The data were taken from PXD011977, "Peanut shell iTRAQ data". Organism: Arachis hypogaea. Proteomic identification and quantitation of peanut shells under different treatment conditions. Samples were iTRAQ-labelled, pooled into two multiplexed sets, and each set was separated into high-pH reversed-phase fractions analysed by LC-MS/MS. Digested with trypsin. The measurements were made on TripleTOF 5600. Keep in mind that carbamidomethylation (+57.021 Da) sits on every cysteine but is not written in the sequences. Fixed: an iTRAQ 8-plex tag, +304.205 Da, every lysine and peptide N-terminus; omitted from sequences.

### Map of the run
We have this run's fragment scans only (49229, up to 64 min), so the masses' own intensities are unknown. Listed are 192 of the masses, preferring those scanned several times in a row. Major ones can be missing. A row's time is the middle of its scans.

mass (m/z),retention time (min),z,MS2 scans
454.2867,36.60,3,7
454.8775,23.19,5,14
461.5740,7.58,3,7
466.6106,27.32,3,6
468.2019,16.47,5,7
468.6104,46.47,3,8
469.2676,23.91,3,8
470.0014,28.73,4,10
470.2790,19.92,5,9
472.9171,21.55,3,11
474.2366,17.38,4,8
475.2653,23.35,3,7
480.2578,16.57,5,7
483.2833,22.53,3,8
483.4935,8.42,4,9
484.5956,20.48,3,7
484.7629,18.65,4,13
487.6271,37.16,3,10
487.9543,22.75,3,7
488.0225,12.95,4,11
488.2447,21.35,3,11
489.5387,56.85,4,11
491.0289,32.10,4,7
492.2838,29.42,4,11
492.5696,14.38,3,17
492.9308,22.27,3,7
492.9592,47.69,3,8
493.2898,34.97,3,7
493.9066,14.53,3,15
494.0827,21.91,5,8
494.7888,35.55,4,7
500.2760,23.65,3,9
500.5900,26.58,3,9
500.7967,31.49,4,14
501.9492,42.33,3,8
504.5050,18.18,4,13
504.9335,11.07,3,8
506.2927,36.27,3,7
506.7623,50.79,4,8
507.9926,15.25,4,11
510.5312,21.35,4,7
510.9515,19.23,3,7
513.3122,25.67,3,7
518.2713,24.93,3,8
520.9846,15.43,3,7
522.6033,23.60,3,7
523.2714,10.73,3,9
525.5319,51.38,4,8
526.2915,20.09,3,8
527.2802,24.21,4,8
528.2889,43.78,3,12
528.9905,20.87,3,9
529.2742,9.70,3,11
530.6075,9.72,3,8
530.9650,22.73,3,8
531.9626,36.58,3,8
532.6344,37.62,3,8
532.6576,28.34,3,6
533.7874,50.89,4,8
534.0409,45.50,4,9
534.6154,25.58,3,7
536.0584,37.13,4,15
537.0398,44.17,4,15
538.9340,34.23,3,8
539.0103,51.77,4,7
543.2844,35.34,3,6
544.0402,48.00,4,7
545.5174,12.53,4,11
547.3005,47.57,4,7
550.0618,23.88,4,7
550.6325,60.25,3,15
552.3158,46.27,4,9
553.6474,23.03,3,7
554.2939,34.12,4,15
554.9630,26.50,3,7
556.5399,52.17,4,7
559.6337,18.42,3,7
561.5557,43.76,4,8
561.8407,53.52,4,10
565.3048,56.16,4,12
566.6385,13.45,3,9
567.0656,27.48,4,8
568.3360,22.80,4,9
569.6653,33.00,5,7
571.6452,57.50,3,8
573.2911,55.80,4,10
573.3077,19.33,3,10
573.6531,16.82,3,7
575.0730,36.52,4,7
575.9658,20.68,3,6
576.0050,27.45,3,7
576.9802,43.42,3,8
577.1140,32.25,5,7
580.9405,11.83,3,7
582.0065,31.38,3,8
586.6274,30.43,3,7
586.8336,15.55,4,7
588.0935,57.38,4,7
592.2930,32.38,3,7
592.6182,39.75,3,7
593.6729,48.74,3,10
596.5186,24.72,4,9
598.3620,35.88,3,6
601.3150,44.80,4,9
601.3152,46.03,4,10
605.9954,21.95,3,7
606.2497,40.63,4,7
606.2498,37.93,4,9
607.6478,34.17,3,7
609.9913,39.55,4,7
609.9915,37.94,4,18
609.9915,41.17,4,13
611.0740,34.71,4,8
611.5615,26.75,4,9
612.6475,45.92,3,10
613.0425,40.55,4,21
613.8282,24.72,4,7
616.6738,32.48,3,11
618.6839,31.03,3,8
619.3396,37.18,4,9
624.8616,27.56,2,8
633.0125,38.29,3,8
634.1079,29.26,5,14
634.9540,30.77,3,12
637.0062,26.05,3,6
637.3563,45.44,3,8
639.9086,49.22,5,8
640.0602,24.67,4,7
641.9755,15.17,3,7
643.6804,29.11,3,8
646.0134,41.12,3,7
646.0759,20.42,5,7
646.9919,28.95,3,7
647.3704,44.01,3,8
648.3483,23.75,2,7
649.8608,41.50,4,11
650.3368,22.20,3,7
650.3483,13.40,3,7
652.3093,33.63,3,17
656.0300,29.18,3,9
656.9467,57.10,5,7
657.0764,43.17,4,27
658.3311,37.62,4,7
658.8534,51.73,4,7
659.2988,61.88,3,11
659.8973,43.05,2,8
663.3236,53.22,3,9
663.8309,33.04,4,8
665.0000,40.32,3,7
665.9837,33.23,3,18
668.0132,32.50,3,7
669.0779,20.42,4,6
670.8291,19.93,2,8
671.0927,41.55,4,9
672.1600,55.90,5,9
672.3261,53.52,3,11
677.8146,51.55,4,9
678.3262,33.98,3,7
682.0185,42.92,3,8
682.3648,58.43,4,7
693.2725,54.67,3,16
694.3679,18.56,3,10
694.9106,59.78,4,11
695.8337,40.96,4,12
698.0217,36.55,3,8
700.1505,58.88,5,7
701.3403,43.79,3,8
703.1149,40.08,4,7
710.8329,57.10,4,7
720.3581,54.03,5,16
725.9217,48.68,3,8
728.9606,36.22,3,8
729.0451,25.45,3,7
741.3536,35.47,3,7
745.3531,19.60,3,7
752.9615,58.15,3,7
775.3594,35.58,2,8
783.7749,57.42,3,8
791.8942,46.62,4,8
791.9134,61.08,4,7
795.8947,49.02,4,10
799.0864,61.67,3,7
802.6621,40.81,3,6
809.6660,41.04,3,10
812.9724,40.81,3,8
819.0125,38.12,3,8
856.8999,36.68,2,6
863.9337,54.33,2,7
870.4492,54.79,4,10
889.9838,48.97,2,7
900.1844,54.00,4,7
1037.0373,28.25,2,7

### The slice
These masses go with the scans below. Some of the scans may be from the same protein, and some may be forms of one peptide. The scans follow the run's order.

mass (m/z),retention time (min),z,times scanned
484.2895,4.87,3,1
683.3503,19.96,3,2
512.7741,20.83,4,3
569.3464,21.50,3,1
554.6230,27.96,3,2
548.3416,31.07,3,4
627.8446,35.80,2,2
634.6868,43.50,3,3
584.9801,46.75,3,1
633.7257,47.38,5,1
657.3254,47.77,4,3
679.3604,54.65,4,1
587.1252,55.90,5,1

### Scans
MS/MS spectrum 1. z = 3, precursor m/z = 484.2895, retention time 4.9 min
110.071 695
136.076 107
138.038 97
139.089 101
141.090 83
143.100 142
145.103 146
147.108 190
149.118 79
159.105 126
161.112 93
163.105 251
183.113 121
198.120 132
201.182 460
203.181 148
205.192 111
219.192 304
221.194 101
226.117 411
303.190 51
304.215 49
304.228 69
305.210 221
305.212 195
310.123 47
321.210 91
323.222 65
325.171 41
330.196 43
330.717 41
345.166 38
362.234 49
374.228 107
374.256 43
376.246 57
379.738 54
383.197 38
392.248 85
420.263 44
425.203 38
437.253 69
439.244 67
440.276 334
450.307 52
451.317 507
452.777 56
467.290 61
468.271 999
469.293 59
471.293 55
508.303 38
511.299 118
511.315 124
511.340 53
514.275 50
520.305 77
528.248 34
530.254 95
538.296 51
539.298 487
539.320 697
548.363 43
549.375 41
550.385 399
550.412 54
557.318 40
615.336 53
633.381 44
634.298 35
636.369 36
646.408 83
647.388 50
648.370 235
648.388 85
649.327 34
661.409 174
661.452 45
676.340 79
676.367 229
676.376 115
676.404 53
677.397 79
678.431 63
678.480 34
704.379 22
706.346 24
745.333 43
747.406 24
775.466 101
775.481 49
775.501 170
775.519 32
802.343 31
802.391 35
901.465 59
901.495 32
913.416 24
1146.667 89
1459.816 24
Plausible peptides:
1. YAHPQVK (prob. 99%)
Source protein: Eukaryotic translation initiation factor 3 subunit B (Ahy_B10g104643, A0A444X619)
Fragment matches: 451.32 y1 | 550.39 y2 | 678.43 y3 | 775.50 y4 | 468.27 b1 | 539.32 b2 | 676.38 b3 | 901.50 b5 | 661.41 y3-NH3 | 379.74 y4-NH3 2+ | 440.28 a1 | 511.32 a2 | 648.37 a3 | 110.07 immonium H | 136.08 immonium Y | 305.21 whole tag

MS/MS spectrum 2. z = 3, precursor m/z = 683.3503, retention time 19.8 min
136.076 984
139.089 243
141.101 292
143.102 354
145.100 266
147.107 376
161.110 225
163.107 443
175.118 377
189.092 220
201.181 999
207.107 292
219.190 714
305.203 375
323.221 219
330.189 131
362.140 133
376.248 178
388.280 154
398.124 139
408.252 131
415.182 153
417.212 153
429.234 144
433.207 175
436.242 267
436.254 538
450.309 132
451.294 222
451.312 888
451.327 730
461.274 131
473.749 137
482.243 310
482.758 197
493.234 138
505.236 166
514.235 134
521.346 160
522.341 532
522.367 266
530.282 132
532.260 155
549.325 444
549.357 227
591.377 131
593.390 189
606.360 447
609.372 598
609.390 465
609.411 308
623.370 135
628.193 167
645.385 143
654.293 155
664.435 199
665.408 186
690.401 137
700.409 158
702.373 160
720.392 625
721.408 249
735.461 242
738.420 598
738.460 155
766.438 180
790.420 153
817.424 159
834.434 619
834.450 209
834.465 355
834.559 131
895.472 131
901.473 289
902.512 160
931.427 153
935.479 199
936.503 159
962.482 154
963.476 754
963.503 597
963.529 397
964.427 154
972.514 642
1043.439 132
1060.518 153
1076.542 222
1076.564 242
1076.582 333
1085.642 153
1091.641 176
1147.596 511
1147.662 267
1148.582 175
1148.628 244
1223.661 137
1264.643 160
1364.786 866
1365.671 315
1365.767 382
Plausible peptides:
1. MLGNNEIAYESAK (prob. 99%)
Source protein: Malic enzyme (Ahy_A02g010012, A0A445EIS2)
Fragment matches: 451.31 y1 | 522.37 y2 | 609.39 y3 | 305.20 y3 2+ | 738.42 y4 | 901.47 y5 | 972.51 y6 | 1085.64 y7 | 436.25 b1 | 549.33 b2 | 606.36 b3 | 720.39 b4 | 834.45 b5 | 963.48 b6 | 1076.56 b7 | 1147.60 b8 | 591.38 y3-H2O | 721.41 y4-NH3 | 702.37 b4-H2O | 817.42 b5-NH3 | 408.25 a1 | 521.35 a2 | 935.48 a6 | 136.08 immonium Y | 1148.58 b8 isotope

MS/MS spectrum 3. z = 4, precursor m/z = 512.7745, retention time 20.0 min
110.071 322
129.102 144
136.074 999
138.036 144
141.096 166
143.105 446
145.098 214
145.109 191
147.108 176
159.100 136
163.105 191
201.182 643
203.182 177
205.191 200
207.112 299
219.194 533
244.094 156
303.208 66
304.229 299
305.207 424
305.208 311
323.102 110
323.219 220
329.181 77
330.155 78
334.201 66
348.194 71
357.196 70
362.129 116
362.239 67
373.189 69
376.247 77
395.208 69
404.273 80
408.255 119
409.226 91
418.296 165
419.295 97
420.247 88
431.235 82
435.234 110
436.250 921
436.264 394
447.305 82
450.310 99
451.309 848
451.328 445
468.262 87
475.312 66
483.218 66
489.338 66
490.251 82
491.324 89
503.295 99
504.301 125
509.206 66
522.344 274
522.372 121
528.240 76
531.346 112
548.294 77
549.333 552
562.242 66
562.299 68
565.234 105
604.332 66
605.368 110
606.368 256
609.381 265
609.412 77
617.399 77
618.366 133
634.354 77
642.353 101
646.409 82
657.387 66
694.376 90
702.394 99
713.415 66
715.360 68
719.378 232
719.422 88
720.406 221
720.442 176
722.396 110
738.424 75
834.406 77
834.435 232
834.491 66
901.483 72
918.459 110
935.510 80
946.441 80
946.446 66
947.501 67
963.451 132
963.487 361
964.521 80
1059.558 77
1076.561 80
Same neutral mass as scan 2, at another charge and at about the same time. The peaks in common include that scan's b4, b5, b6, b7, y1, y3, y4 and y5.
Plausible peptides:
1. MLGNNEIAYESAK (prob. 99%)
Source protein: Malic enzyme (Ahy_A02g010012, A0A445EIS2)
Fragment matches: 451.31 y1 | 522.34 y2 | 609.38 y3 | 738.42 y4 | 901.48 y5 | 436.25 b1 | 549.33 b2 | 720.41 b4 | 834.44 b5 | 963.49 b6 | 1076.56 b7 | 702.39 b4-H2O | 946.45 b6-NH3 | 1059.56 b7-NH3 | 408.26 a1 | 348.19 internal IAY | 136.07 immonium Y | 305.21 whole tag

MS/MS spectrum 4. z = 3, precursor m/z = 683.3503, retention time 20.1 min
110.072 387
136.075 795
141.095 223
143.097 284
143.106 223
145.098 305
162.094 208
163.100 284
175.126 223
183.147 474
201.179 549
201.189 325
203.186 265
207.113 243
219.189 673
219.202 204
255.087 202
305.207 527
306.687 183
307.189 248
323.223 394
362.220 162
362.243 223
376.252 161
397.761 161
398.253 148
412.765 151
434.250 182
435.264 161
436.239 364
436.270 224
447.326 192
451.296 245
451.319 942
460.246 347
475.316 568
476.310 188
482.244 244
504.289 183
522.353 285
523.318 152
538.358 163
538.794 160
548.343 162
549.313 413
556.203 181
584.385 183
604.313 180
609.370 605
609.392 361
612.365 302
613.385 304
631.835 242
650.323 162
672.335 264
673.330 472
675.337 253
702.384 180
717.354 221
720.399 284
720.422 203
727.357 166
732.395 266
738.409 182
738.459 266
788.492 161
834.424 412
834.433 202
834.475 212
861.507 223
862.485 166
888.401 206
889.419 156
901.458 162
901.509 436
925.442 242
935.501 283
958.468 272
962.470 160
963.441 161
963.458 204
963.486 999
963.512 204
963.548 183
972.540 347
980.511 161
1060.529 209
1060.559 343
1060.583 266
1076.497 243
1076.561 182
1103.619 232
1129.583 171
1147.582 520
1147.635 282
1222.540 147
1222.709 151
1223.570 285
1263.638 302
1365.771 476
Same precursor as scan 2 and at about the same time. Shared peaks include scan 2's b5, b6, b7, b8, y1, y3, y3 2+ and y4.
Plausible peptides:
1. MLGNNEIAYESAK (prob. 99%)
Source protein: Malic enzyme (Ahy_A02g010012, A0A445EIS2)
Fragment matches: 451.32 y1 | 522.35 y2 | 609.39 y3 | 305.21 y3 2+ | 738.41 y4 | 901.51 y5 | 972.54 y6 | 436.24 b1 | 720.40 b4 | 834.43 b5 | 963.49 b6 | 1076.56 b7 | 1147.58 b8 | 720.42 y4-H2O | 702.38 b4-H2O | 1129.58 b8-H2O | 935.50 a6 | 136.08 immonium Y

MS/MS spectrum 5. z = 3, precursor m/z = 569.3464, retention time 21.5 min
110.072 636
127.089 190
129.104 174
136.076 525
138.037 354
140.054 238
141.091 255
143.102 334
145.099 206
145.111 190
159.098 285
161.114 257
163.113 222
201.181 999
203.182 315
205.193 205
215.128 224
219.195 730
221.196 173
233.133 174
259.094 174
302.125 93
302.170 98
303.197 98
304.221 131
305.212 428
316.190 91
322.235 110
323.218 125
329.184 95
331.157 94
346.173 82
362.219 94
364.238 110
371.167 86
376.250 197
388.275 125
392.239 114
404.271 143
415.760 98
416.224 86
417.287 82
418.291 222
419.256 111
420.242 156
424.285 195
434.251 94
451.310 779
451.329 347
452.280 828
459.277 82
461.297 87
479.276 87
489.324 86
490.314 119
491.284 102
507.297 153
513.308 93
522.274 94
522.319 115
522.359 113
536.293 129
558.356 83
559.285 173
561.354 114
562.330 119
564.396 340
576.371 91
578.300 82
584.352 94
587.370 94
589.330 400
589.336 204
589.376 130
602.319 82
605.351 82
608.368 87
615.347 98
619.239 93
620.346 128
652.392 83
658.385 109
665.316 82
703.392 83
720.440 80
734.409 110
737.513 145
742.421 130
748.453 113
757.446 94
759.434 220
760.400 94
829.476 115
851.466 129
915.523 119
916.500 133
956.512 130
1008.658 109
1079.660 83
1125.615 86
Plausible peptides:
1. FHLGVGQVIK (prob. 99%)
Source protein: peptidylprolyl isomerase (Ahy_B05g078813, A0A444Z830)
Fragment matches: 451.31 y1 | 564.40 y2 | 452.28 b1 | 589.34 b2 | 759.43 b4 | 915.52 b6 | 1125.62 b8-NH3 | 424.29 a1 | 561.35 a2 | 110.07 immonium H | 305.21 whole tag

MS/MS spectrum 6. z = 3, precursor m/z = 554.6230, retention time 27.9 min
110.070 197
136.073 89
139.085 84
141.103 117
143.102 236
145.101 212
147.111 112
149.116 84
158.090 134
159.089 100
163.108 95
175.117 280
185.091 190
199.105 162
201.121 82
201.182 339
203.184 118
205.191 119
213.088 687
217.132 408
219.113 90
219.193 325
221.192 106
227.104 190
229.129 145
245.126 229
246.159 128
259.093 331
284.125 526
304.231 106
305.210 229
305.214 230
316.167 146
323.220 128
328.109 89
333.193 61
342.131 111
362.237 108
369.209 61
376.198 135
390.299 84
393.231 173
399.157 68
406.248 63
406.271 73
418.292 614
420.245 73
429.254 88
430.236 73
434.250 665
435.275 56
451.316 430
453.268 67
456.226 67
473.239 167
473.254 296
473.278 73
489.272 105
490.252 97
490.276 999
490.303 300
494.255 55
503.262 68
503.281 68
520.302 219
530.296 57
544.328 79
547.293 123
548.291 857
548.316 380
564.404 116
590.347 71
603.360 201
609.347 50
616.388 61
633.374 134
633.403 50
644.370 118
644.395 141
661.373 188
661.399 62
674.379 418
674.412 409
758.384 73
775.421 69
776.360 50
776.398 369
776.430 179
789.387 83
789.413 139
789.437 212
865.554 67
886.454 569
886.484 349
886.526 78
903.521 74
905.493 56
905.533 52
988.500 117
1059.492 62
Plausible peptides:
1. ENIDPDALPFAR (prob. 99%)
Source protein: Malic enzyme (Ahy_A02g010012, A0A445EIS2)
Fragment matches: 175.12 y1 | 246.16 y2 | 393.23 y3 | 490.28 y4 | 603.36 y5 | 674.41 y6 | 789.44 y7 | 886.48 y8 | 434.25 b1 | 548.29 b2 | 661.37 b3 | 776.40 b4 | 988.50 b6 | 1059.49 b7 | 158.09 y1-NH3 | 229.13 y2-NH3 | 376.20 y3-NH3 | 473.25 y4-NH3 | 530.30 b2-H2O | 644.37 b3-NH3 | 758.38 b4-H2O | 406.27 a1 | 520.30 a2 | 633.37 a3 | 284.13 internal PDA | 316.17 internal PFA | 328.11 internal DPD | 429.25 internal ALPF | 494.26 internal PDALP | 305.21 whole tag

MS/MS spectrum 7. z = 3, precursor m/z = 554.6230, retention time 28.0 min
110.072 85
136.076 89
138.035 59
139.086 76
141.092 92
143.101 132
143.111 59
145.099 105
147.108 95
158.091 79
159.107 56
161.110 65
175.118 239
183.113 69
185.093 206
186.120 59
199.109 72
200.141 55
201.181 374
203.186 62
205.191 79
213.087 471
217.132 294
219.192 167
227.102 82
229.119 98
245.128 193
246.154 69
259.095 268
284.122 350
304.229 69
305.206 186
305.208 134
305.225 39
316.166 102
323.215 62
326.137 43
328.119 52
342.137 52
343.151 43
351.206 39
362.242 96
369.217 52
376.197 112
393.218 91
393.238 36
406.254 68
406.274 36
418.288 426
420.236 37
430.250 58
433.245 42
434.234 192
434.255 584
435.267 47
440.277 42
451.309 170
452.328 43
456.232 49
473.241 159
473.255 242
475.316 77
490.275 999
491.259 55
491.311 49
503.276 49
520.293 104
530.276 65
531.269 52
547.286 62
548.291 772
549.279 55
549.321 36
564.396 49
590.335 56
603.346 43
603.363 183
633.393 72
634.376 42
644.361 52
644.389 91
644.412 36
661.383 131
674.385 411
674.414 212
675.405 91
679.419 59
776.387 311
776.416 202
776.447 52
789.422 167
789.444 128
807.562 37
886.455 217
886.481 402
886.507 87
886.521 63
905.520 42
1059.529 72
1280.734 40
Same precursor as scan 6 and at about the same time. Shared peaks include scan 6's b3, b4, y1, y2, y4, y5, y7 and y8.
Plausible peptides:
1. ENIDPDALPFAR (prob. 99%)
Source protein: Malic enzyme (Ahy_A02g010012, A0A445EIS2)
Fragment matches: 175.12 y1 | 246.15 y2 | 393.22 y3 | 490.28 y4 | 603.36 y5 | 674.39 y6 | 789.42 y7 | 886.48 y8 | 434.26 b1 | 548.29 b2 | 661.38 b3 | 776.42 b4 | 1059.53 b7 | 158.09 y1-NH3 | 376.20 y3-NH3 | 473.26 y4-NH3 | 549.28 y10-NH3 2+ | 530.28 b2-H2O | 531.27 b2-NH3 | 644.36 b3-NH3 | 406.25 a1 | 520.29 a2 | 633.39 a3 | 284.12 internal PDA | 316.17 internal PFA | 305.21 whole tag

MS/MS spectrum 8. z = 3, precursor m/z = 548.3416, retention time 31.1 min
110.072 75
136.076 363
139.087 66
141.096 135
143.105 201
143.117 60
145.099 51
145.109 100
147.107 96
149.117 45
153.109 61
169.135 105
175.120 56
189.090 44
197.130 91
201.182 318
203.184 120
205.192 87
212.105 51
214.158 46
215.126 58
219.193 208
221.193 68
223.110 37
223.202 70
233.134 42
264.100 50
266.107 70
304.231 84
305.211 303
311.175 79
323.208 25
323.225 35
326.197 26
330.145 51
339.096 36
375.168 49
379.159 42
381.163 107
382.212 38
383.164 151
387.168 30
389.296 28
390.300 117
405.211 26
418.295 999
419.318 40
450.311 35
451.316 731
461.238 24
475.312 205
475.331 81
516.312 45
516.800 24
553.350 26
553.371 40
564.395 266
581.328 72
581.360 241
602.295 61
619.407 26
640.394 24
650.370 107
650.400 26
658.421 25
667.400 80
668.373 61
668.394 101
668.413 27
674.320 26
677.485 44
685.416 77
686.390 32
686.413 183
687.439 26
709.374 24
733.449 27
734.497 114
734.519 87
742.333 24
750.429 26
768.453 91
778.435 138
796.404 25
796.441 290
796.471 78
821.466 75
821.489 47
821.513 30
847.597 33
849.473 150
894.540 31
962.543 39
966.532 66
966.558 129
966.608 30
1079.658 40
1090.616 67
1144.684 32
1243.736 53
Plausible peptides:
1. IYSQIGLIK (prob. 99%)
Source protein: Eukaryotic translation initiation factor 3 subunit B (Ahy_B10g104643, A0A444X619)
Fragment matches: 451.32 y1 | 564.40 y2 | 677.49 y3 | 734.50 y4 | 847.60 y5 | 418.30 b1 | 581.36 b2 | 668.39 b3 | 796.44 b4 | 966.56 b6 | 1079.66 b7 | 650.37 b3-H2O | 778.44 b4-H2O | 390.30 a1 | 553.37 a2 | 640.39 a3 | 768.45 a4 | 379.16 internal YSQ | 136.08 immonium Y | 305.21 whole tag

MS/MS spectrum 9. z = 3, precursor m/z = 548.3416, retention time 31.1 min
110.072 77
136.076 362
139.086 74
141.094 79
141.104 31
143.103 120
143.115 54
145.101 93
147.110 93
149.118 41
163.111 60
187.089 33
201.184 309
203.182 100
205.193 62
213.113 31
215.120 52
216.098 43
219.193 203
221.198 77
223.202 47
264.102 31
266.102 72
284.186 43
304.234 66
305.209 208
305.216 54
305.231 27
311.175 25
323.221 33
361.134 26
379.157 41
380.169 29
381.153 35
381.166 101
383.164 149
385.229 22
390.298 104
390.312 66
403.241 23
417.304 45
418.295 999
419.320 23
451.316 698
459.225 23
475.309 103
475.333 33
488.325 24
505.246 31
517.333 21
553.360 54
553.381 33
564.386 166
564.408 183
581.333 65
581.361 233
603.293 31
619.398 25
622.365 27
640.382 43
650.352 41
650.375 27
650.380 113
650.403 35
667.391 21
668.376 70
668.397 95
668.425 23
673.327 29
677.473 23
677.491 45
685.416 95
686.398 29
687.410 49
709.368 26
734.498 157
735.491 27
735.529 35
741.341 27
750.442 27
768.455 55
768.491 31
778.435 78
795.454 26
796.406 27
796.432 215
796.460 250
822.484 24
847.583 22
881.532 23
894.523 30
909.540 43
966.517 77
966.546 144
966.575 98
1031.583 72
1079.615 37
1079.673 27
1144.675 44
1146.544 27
Same precursor as scan 8 and at about the same time. Recurring here: scan 8's b3, b4, b6, y1, y2, y3, y4 and y5.
Plausible peptides:
1. IYSQIGLIK (prob. 99%)
Source protein: Eukaryotic translation initiation factor 3 subunit B (Ahy_B10g104643, A0A444X619)
Fragment matches: 451.32 y1 | 564.41 y2 | 677.49 y3 | 734.50 y4 | 847.58 y5 | 488.33 y6 2+ | 418.30 b1 | 581.36 b2 | 668.40 b3 | 796.46 b4 | 909.54 b5 | 966.55 b6 | 1079.62 b7 | 650.38 b3-H2O | 778.44 b4-H2O | 390.30 a1 | 553.36 a2 | 640.38 a3 | 768.46 a4 | 881.53 a5 | 216.10 internal SQ | 379.16 internal YSQ | 136.08 immonium Y | 305.21 whole tag | 735.49 y4 isotope

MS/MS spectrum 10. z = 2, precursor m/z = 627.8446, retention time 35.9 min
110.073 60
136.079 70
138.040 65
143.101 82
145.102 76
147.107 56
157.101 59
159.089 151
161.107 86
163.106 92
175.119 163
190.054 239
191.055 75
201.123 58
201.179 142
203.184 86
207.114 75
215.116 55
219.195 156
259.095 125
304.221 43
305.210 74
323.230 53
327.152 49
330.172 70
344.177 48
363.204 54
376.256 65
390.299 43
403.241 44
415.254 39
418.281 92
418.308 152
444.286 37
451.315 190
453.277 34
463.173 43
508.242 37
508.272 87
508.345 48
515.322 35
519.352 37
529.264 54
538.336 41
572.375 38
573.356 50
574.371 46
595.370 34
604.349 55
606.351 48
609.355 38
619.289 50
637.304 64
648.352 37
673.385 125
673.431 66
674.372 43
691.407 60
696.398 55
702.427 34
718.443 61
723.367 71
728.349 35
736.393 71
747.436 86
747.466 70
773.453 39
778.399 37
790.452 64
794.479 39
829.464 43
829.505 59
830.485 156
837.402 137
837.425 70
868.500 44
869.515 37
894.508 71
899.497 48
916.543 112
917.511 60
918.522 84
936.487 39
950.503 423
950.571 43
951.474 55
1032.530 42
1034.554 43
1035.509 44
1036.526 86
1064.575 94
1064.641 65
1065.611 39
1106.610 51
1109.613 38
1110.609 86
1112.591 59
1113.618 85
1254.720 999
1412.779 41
Plausible peptides:
1. LTVEFWR (prob. 90%)
Source protein: Protein kinase domain-containing protein (Ahy_A07g035820, A0A445CEJ0)
Fragment matches: 175.12 y1 | 508.27 y3 | 637.30 y4 | 736.39 y5 | 837.43 y6 | 418.31 b1 | 519.35 b2 | 747.47 b4 | 894.51 b5 | 344.18 y2-NH3 | 619.29 y4-H2O | 390.30 a1 | 1254.72 precursor | 159.09 immonium W

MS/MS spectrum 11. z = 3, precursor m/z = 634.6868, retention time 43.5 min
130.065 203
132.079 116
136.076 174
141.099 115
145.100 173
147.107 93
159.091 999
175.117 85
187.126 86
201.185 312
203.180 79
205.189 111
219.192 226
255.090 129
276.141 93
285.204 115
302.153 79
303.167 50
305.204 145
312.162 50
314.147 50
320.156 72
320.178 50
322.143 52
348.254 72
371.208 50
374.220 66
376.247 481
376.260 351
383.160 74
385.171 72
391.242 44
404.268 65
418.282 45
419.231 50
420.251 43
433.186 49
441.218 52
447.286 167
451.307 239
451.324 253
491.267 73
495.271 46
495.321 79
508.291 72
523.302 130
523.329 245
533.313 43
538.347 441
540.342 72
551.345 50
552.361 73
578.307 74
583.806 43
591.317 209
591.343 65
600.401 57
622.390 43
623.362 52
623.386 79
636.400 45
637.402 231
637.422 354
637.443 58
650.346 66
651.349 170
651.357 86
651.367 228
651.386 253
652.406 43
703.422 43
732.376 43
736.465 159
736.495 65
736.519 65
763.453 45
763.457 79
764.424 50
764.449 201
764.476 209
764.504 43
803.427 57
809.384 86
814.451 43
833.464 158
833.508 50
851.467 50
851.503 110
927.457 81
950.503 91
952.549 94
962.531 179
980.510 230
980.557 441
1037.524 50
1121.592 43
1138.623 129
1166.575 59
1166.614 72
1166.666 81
Plausible peptides:
1. AFQLSEWVVSK (prob. 99%)
Source protein: PROP1-like PPR domain-containing protein (Ahy_A06g026902, A0A445CM17)
Fragment matches: 451.32 y1 | 538.35 y2 | 637.42 y3 | 736.50 y4 | 1138.62 y7 | 376.25 b1 | 523.33 b2 | 651.39 b3 | 764.45 b4 | 851.50 b5 | 980.56 b6 | 1166.61 b7 | 1121.59 y7-NH3 | 833.46 b5-H2O | 962.53 b6-H2O | 348.25 a1 | 495.32 a2 | 623.39 a3 | 736.47 a4 | 952.55 a6 | 159.09 immonium W

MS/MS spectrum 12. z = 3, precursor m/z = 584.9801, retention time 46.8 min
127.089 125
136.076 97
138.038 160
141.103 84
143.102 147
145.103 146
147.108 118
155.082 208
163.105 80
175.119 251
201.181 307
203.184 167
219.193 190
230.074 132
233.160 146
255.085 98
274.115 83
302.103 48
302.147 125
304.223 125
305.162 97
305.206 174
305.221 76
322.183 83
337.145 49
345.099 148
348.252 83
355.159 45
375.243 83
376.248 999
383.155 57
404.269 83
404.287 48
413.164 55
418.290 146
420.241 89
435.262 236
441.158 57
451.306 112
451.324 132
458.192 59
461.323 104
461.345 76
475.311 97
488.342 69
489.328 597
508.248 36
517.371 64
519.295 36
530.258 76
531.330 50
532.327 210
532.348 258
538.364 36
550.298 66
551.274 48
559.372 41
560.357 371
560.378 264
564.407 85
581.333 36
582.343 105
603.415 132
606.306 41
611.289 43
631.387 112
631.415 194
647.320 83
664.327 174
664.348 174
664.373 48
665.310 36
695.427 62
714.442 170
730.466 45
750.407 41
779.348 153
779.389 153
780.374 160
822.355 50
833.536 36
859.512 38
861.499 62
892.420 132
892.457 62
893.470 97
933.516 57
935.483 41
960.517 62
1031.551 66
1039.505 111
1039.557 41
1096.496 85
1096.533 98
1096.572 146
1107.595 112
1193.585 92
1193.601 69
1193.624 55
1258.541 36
Plausible peptides:
1. ALAPGFLDNDLFR (prob. 99%)
Source protein: phospholipid:diacylglycerol acyltransferase (Ahy_B09g095821, A0A444XGI9)
Fragment matches: 175.12 y1 | 322.18 y2 | 435.26 y3 | 550.30 y4 | 664.35 y5 | 779.35 y6 | 892.46 y7 | 1039.51 y8 | 1096.53 y9 | 1193.60 y10 | 376.25 b1 | 489.33 b2 | 560.38 b3 | 714.44 b5 | 861.50 b6 | 305.16 y2-NH3 | 647.32 y5-NH3 | 348.25 a1 | 461.35 a2 | 302.15 internal PGF | 345.10 internal DND | 458.19 internal LDND | 530.26 internal PGFLD | 305.21 whole tag

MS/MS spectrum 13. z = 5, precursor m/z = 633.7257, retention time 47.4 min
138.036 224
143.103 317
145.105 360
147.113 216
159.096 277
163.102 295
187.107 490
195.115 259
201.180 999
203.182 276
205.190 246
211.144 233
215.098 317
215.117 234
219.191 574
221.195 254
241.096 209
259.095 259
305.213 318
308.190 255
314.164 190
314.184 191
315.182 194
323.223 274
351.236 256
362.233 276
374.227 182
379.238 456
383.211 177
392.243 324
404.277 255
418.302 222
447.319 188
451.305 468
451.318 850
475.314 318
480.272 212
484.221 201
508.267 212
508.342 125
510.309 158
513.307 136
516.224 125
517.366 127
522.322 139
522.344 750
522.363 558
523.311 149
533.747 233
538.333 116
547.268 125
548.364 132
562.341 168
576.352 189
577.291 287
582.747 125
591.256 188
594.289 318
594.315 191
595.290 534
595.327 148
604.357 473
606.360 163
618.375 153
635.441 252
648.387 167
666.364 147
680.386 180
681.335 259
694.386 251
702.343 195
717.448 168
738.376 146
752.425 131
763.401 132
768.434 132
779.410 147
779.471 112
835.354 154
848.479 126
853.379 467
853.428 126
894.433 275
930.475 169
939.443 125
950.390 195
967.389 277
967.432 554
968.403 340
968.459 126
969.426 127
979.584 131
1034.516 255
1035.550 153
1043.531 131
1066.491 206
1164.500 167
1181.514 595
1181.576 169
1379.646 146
Plausible peptides:
1. SSDSGDNVDVVVPPLAESIADGTLAK (prob. 99%)
Source protein: dihydrolipoyllysine-residue succinyltransferase (Ahy_A07g031272, A0A445C3D4)
Fragment matches: 451.32 y1 | 522.36 y2 | 635.44 y3 | 979.58 y7 | 392.24 b1 | 594.32 b3 | 681.34 b4 | 738.38 b5 | 853.38 b6 | 967.43 b7 | 1066.49 b8 | 1181.51 b9 | 1379.65 b11 | 538.33 y8-NH3 2+ | 835.35 b6-H2O | 950.39 b7-NH3 | 1164.50 b9-NH3 | 939.44 a7 | 379.24 internal PPLA | 305.21 whole tag | 595.33 b3 isotope

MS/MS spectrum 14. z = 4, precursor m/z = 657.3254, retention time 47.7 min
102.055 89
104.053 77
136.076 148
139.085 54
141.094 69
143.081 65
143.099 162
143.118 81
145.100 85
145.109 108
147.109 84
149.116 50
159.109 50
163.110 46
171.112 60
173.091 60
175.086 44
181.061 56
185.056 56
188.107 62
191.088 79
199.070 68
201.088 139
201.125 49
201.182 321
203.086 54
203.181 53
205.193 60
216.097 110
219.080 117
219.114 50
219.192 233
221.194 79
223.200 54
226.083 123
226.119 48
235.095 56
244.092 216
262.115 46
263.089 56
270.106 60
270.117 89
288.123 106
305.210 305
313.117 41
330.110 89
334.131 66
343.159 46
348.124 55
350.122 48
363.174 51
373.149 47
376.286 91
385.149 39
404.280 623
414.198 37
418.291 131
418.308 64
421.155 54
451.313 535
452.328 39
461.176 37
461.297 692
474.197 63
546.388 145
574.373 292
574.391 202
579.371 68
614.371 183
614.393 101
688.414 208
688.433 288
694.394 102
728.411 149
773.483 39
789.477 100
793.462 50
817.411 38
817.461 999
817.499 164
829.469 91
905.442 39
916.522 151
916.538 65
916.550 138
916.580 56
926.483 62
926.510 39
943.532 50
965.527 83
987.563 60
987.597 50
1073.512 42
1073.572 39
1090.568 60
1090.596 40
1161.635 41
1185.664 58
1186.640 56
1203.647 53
Plausible peptides:
1. VGINEVAESMMAFNTNYK (prob. 99%)
Source protein: mitochondrial processing peptidase (Ahy_A07g036377, A0A445CG04)
Fragment matches: 451.31 y1 | 614.37 y2 | 728.41 y3 | 829.47 y4 | 943.53 y5 | 1090.60 y6 | 1161.64 y7 | 905.44 y13 2+ | 404.28 b1 | 461.30 b2 | 574.39 b3 | 688.43 b4 | 817.46 b5 | 916.54 b6 | 987.56 b7 | 1203.65 b9 | 926.48 y5-NH3 | 1073.57 y6-NH3 | 1185.66 b9-H2O | 1186.64 b9-NH3 | 376.29 a1 | 546.39 a3 | 789.48 a5 | 143.12 internal GI-CO | 171.11 internal GI | 173.09 internal AE-CO | 175.09 internal MA-CO | 191.09 internal SM-CO | 201.09 internal AE | 203.09 internal MA | 216.10 internal NT | 219.08 internal SM | 219.11 internal AF | 226.08 internal NE-H2O | 235.10 internal MM-CO | 244.09 internal NE | 262.12 internal FN | 263.09 internal MM | 270.11 internal AES-H2O | 288.12 internal AES | 330.11 internal ESM-H2O | 343.16 internal NEV | 348.12 internal ESM | 350.12 internal SMM | 414.20 internal GINE | 421.16 internal SMMA | 102.06 immonium E | 104.05 immonium M | 136.08 immonium Y | 305.21 whole tag

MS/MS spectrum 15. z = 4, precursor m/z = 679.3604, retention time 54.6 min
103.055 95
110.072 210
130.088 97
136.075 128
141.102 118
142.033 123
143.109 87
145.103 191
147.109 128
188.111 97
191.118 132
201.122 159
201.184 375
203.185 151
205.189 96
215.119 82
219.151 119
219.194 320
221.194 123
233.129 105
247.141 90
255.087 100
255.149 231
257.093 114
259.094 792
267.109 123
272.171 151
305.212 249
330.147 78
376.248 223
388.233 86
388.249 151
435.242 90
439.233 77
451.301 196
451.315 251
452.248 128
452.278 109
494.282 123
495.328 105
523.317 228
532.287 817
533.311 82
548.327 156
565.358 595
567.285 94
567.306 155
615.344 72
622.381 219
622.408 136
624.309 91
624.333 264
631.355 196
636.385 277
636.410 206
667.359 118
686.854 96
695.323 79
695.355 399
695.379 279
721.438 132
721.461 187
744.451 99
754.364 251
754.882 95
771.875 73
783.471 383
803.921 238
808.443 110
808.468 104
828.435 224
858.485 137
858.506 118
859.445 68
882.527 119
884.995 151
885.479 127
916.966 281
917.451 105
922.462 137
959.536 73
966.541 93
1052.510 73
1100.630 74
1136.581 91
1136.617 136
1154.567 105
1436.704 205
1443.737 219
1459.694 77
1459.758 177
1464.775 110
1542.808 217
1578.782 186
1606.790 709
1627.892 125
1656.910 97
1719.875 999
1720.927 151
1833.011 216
Plausible peptides:
1. M(ox)LNEDELRDAVLLVFANK (prob. 99%)
Source protein: ADP-ribosylation factor (Ahy_A09g045191, A0A445BLT5)
Fragment matches: 451.32 y1 | 565.36 y2 | 636.41 y3 | 783.47 y4 | 882.53 y5 | 636.39 y14 3+ | 452.25 b1 | 808.44 b4 | 1052.51 b6 | 1436.70 b9 | 754.36 b10 2+ | 1606.79 b11 | 803.92 b11 2+ | 1719.88 b12 | 1833.01 b13 | 916.97 b13 2+ | 966.54 b14 2+ | 548.33 y2-NH3 | 859.45 b5-CH4SO | 1443.74 b10-CH4SO | 1542.81 b11-CH4SO | 305.21 whole tag

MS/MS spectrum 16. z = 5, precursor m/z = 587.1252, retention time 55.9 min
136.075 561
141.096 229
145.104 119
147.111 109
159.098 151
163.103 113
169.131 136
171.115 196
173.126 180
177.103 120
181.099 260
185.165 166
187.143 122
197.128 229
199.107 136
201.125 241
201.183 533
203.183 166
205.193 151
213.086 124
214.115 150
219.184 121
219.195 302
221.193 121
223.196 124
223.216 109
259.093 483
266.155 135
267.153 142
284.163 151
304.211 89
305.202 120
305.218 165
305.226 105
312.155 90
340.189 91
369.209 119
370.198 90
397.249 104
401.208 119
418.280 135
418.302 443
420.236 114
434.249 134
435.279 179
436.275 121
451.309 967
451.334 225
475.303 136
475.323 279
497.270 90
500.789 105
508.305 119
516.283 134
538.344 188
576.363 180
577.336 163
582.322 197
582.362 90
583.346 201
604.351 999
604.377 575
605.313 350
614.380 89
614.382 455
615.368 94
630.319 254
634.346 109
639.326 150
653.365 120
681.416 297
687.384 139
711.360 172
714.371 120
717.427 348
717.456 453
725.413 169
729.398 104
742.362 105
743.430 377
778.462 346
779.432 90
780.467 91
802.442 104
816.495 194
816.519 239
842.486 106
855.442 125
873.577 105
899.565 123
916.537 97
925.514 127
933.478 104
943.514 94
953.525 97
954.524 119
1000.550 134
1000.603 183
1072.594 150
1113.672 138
Plausible peptides:
1. LGEIVTTIPTIGFNVETVEYK (prob. 99%)
Source protein: ADP-ribosylation factor (Ahy_A09g045191, A0A445BLT5)
Fragment matches: 451.31 y1 | 614.38 y2 | 743.43 y3 | 842.49 y4 | 943.51 y5 | 1072.59 y6 | 418.30 b1 | 475.32 b2 | 604.35 b3 | 717.46 b4 | 816.52 b5 | 725.41 y3-H2O | 925.51 y5-H2O | 577.34 y7-H2O 2+ | 634.35 y8-H2O 2+ | 899.57 b6-H2O | 1000.60 b7-H2O | 1113.67 b8-H2O | 576.36 a3 | 369.21 internal PTIG | 516.28 internal PTIGF | 136.08 immonium Y | 305.22 whole tag

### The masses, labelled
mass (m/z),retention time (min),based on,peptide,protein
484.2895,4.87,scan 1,YAHPQVK,Eukaryotic translation initiation factor 3 subunit B (A0A444X619)
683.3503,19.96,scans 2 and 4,MLGNNEIAYESAK,Malic enzyme (A0A445EIS2)
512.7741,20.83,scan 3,MLGNNEIAYESAK,Malic enzyme (A0A445EIS2)
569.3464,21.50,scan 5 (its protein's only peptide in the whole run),FHLGVGQVIK,peptidylprolyl isomerase (A0A444Z830) (rests on one peptide)
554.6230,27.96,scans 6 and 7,ENIDPDALPFAR,Malic enzyme (A0A445EIS2)
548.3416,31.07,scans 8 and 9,IYSQIGLIK,Eukaryotic translation initiation factor 3 subunit B (A0A444X619)
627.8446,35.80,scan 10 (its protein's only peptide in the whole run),LTVEFWR,Protein kinase domain-containing protein (A0A445CEJ0) (rests on one peptide)
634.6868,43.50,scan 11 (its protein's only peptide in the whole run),AFQLSEWVVSK,PROP1-like PPR domain-containing protein (A0A445CM17) (rests on one peptide)
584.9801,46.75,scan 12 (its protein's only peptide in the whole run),ALAPGFLDNDLFR,phospholipid:diacylglycerol acyltransferase (A0A444XGI9) (rests on one peptide)
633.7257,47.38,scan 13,SSDSGDNVDVVVPPLAESIADGTLAK,dihydrolipoyllysine-residue succinyltransferase (A0A445C3D4)
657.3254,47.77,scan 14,VGINEVAESMMAFNTNYK,mitochondrial processing peptidase (A0A445CG04)
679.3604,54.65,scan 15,M(ox)LNEDELRDAVLLVFANK,ADP-ribosylation factor (A0A445BLT5)
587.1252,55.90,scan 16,LGEIVTTIPTIGFNVETVEYK,ADP-ribosylation factor (A0A445BLT5)

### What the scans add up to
- Scans 1, 8 and 9: 2 peptides of Eukaryotic translation initiation factor 3 subunit B (Ahy_B10g104643, A0A444X619). These scans cover residues 85-93 and 251-257 of its 717 residues.
- Scans 2, 3, 4, 6 and 7: 2 peptides of Malic enzyme (Ahy_A02g010012, A0A445EIS2). These scans cover residues 362-374 and 391-402 of its 622 residues.
- Scans 15 and 16: 2 peptides of ADP-ribosylation factor (Ahy_A09g045191, A0A445BLT5). These scans cover residues 39-59 and 110-127 of its 181 residues.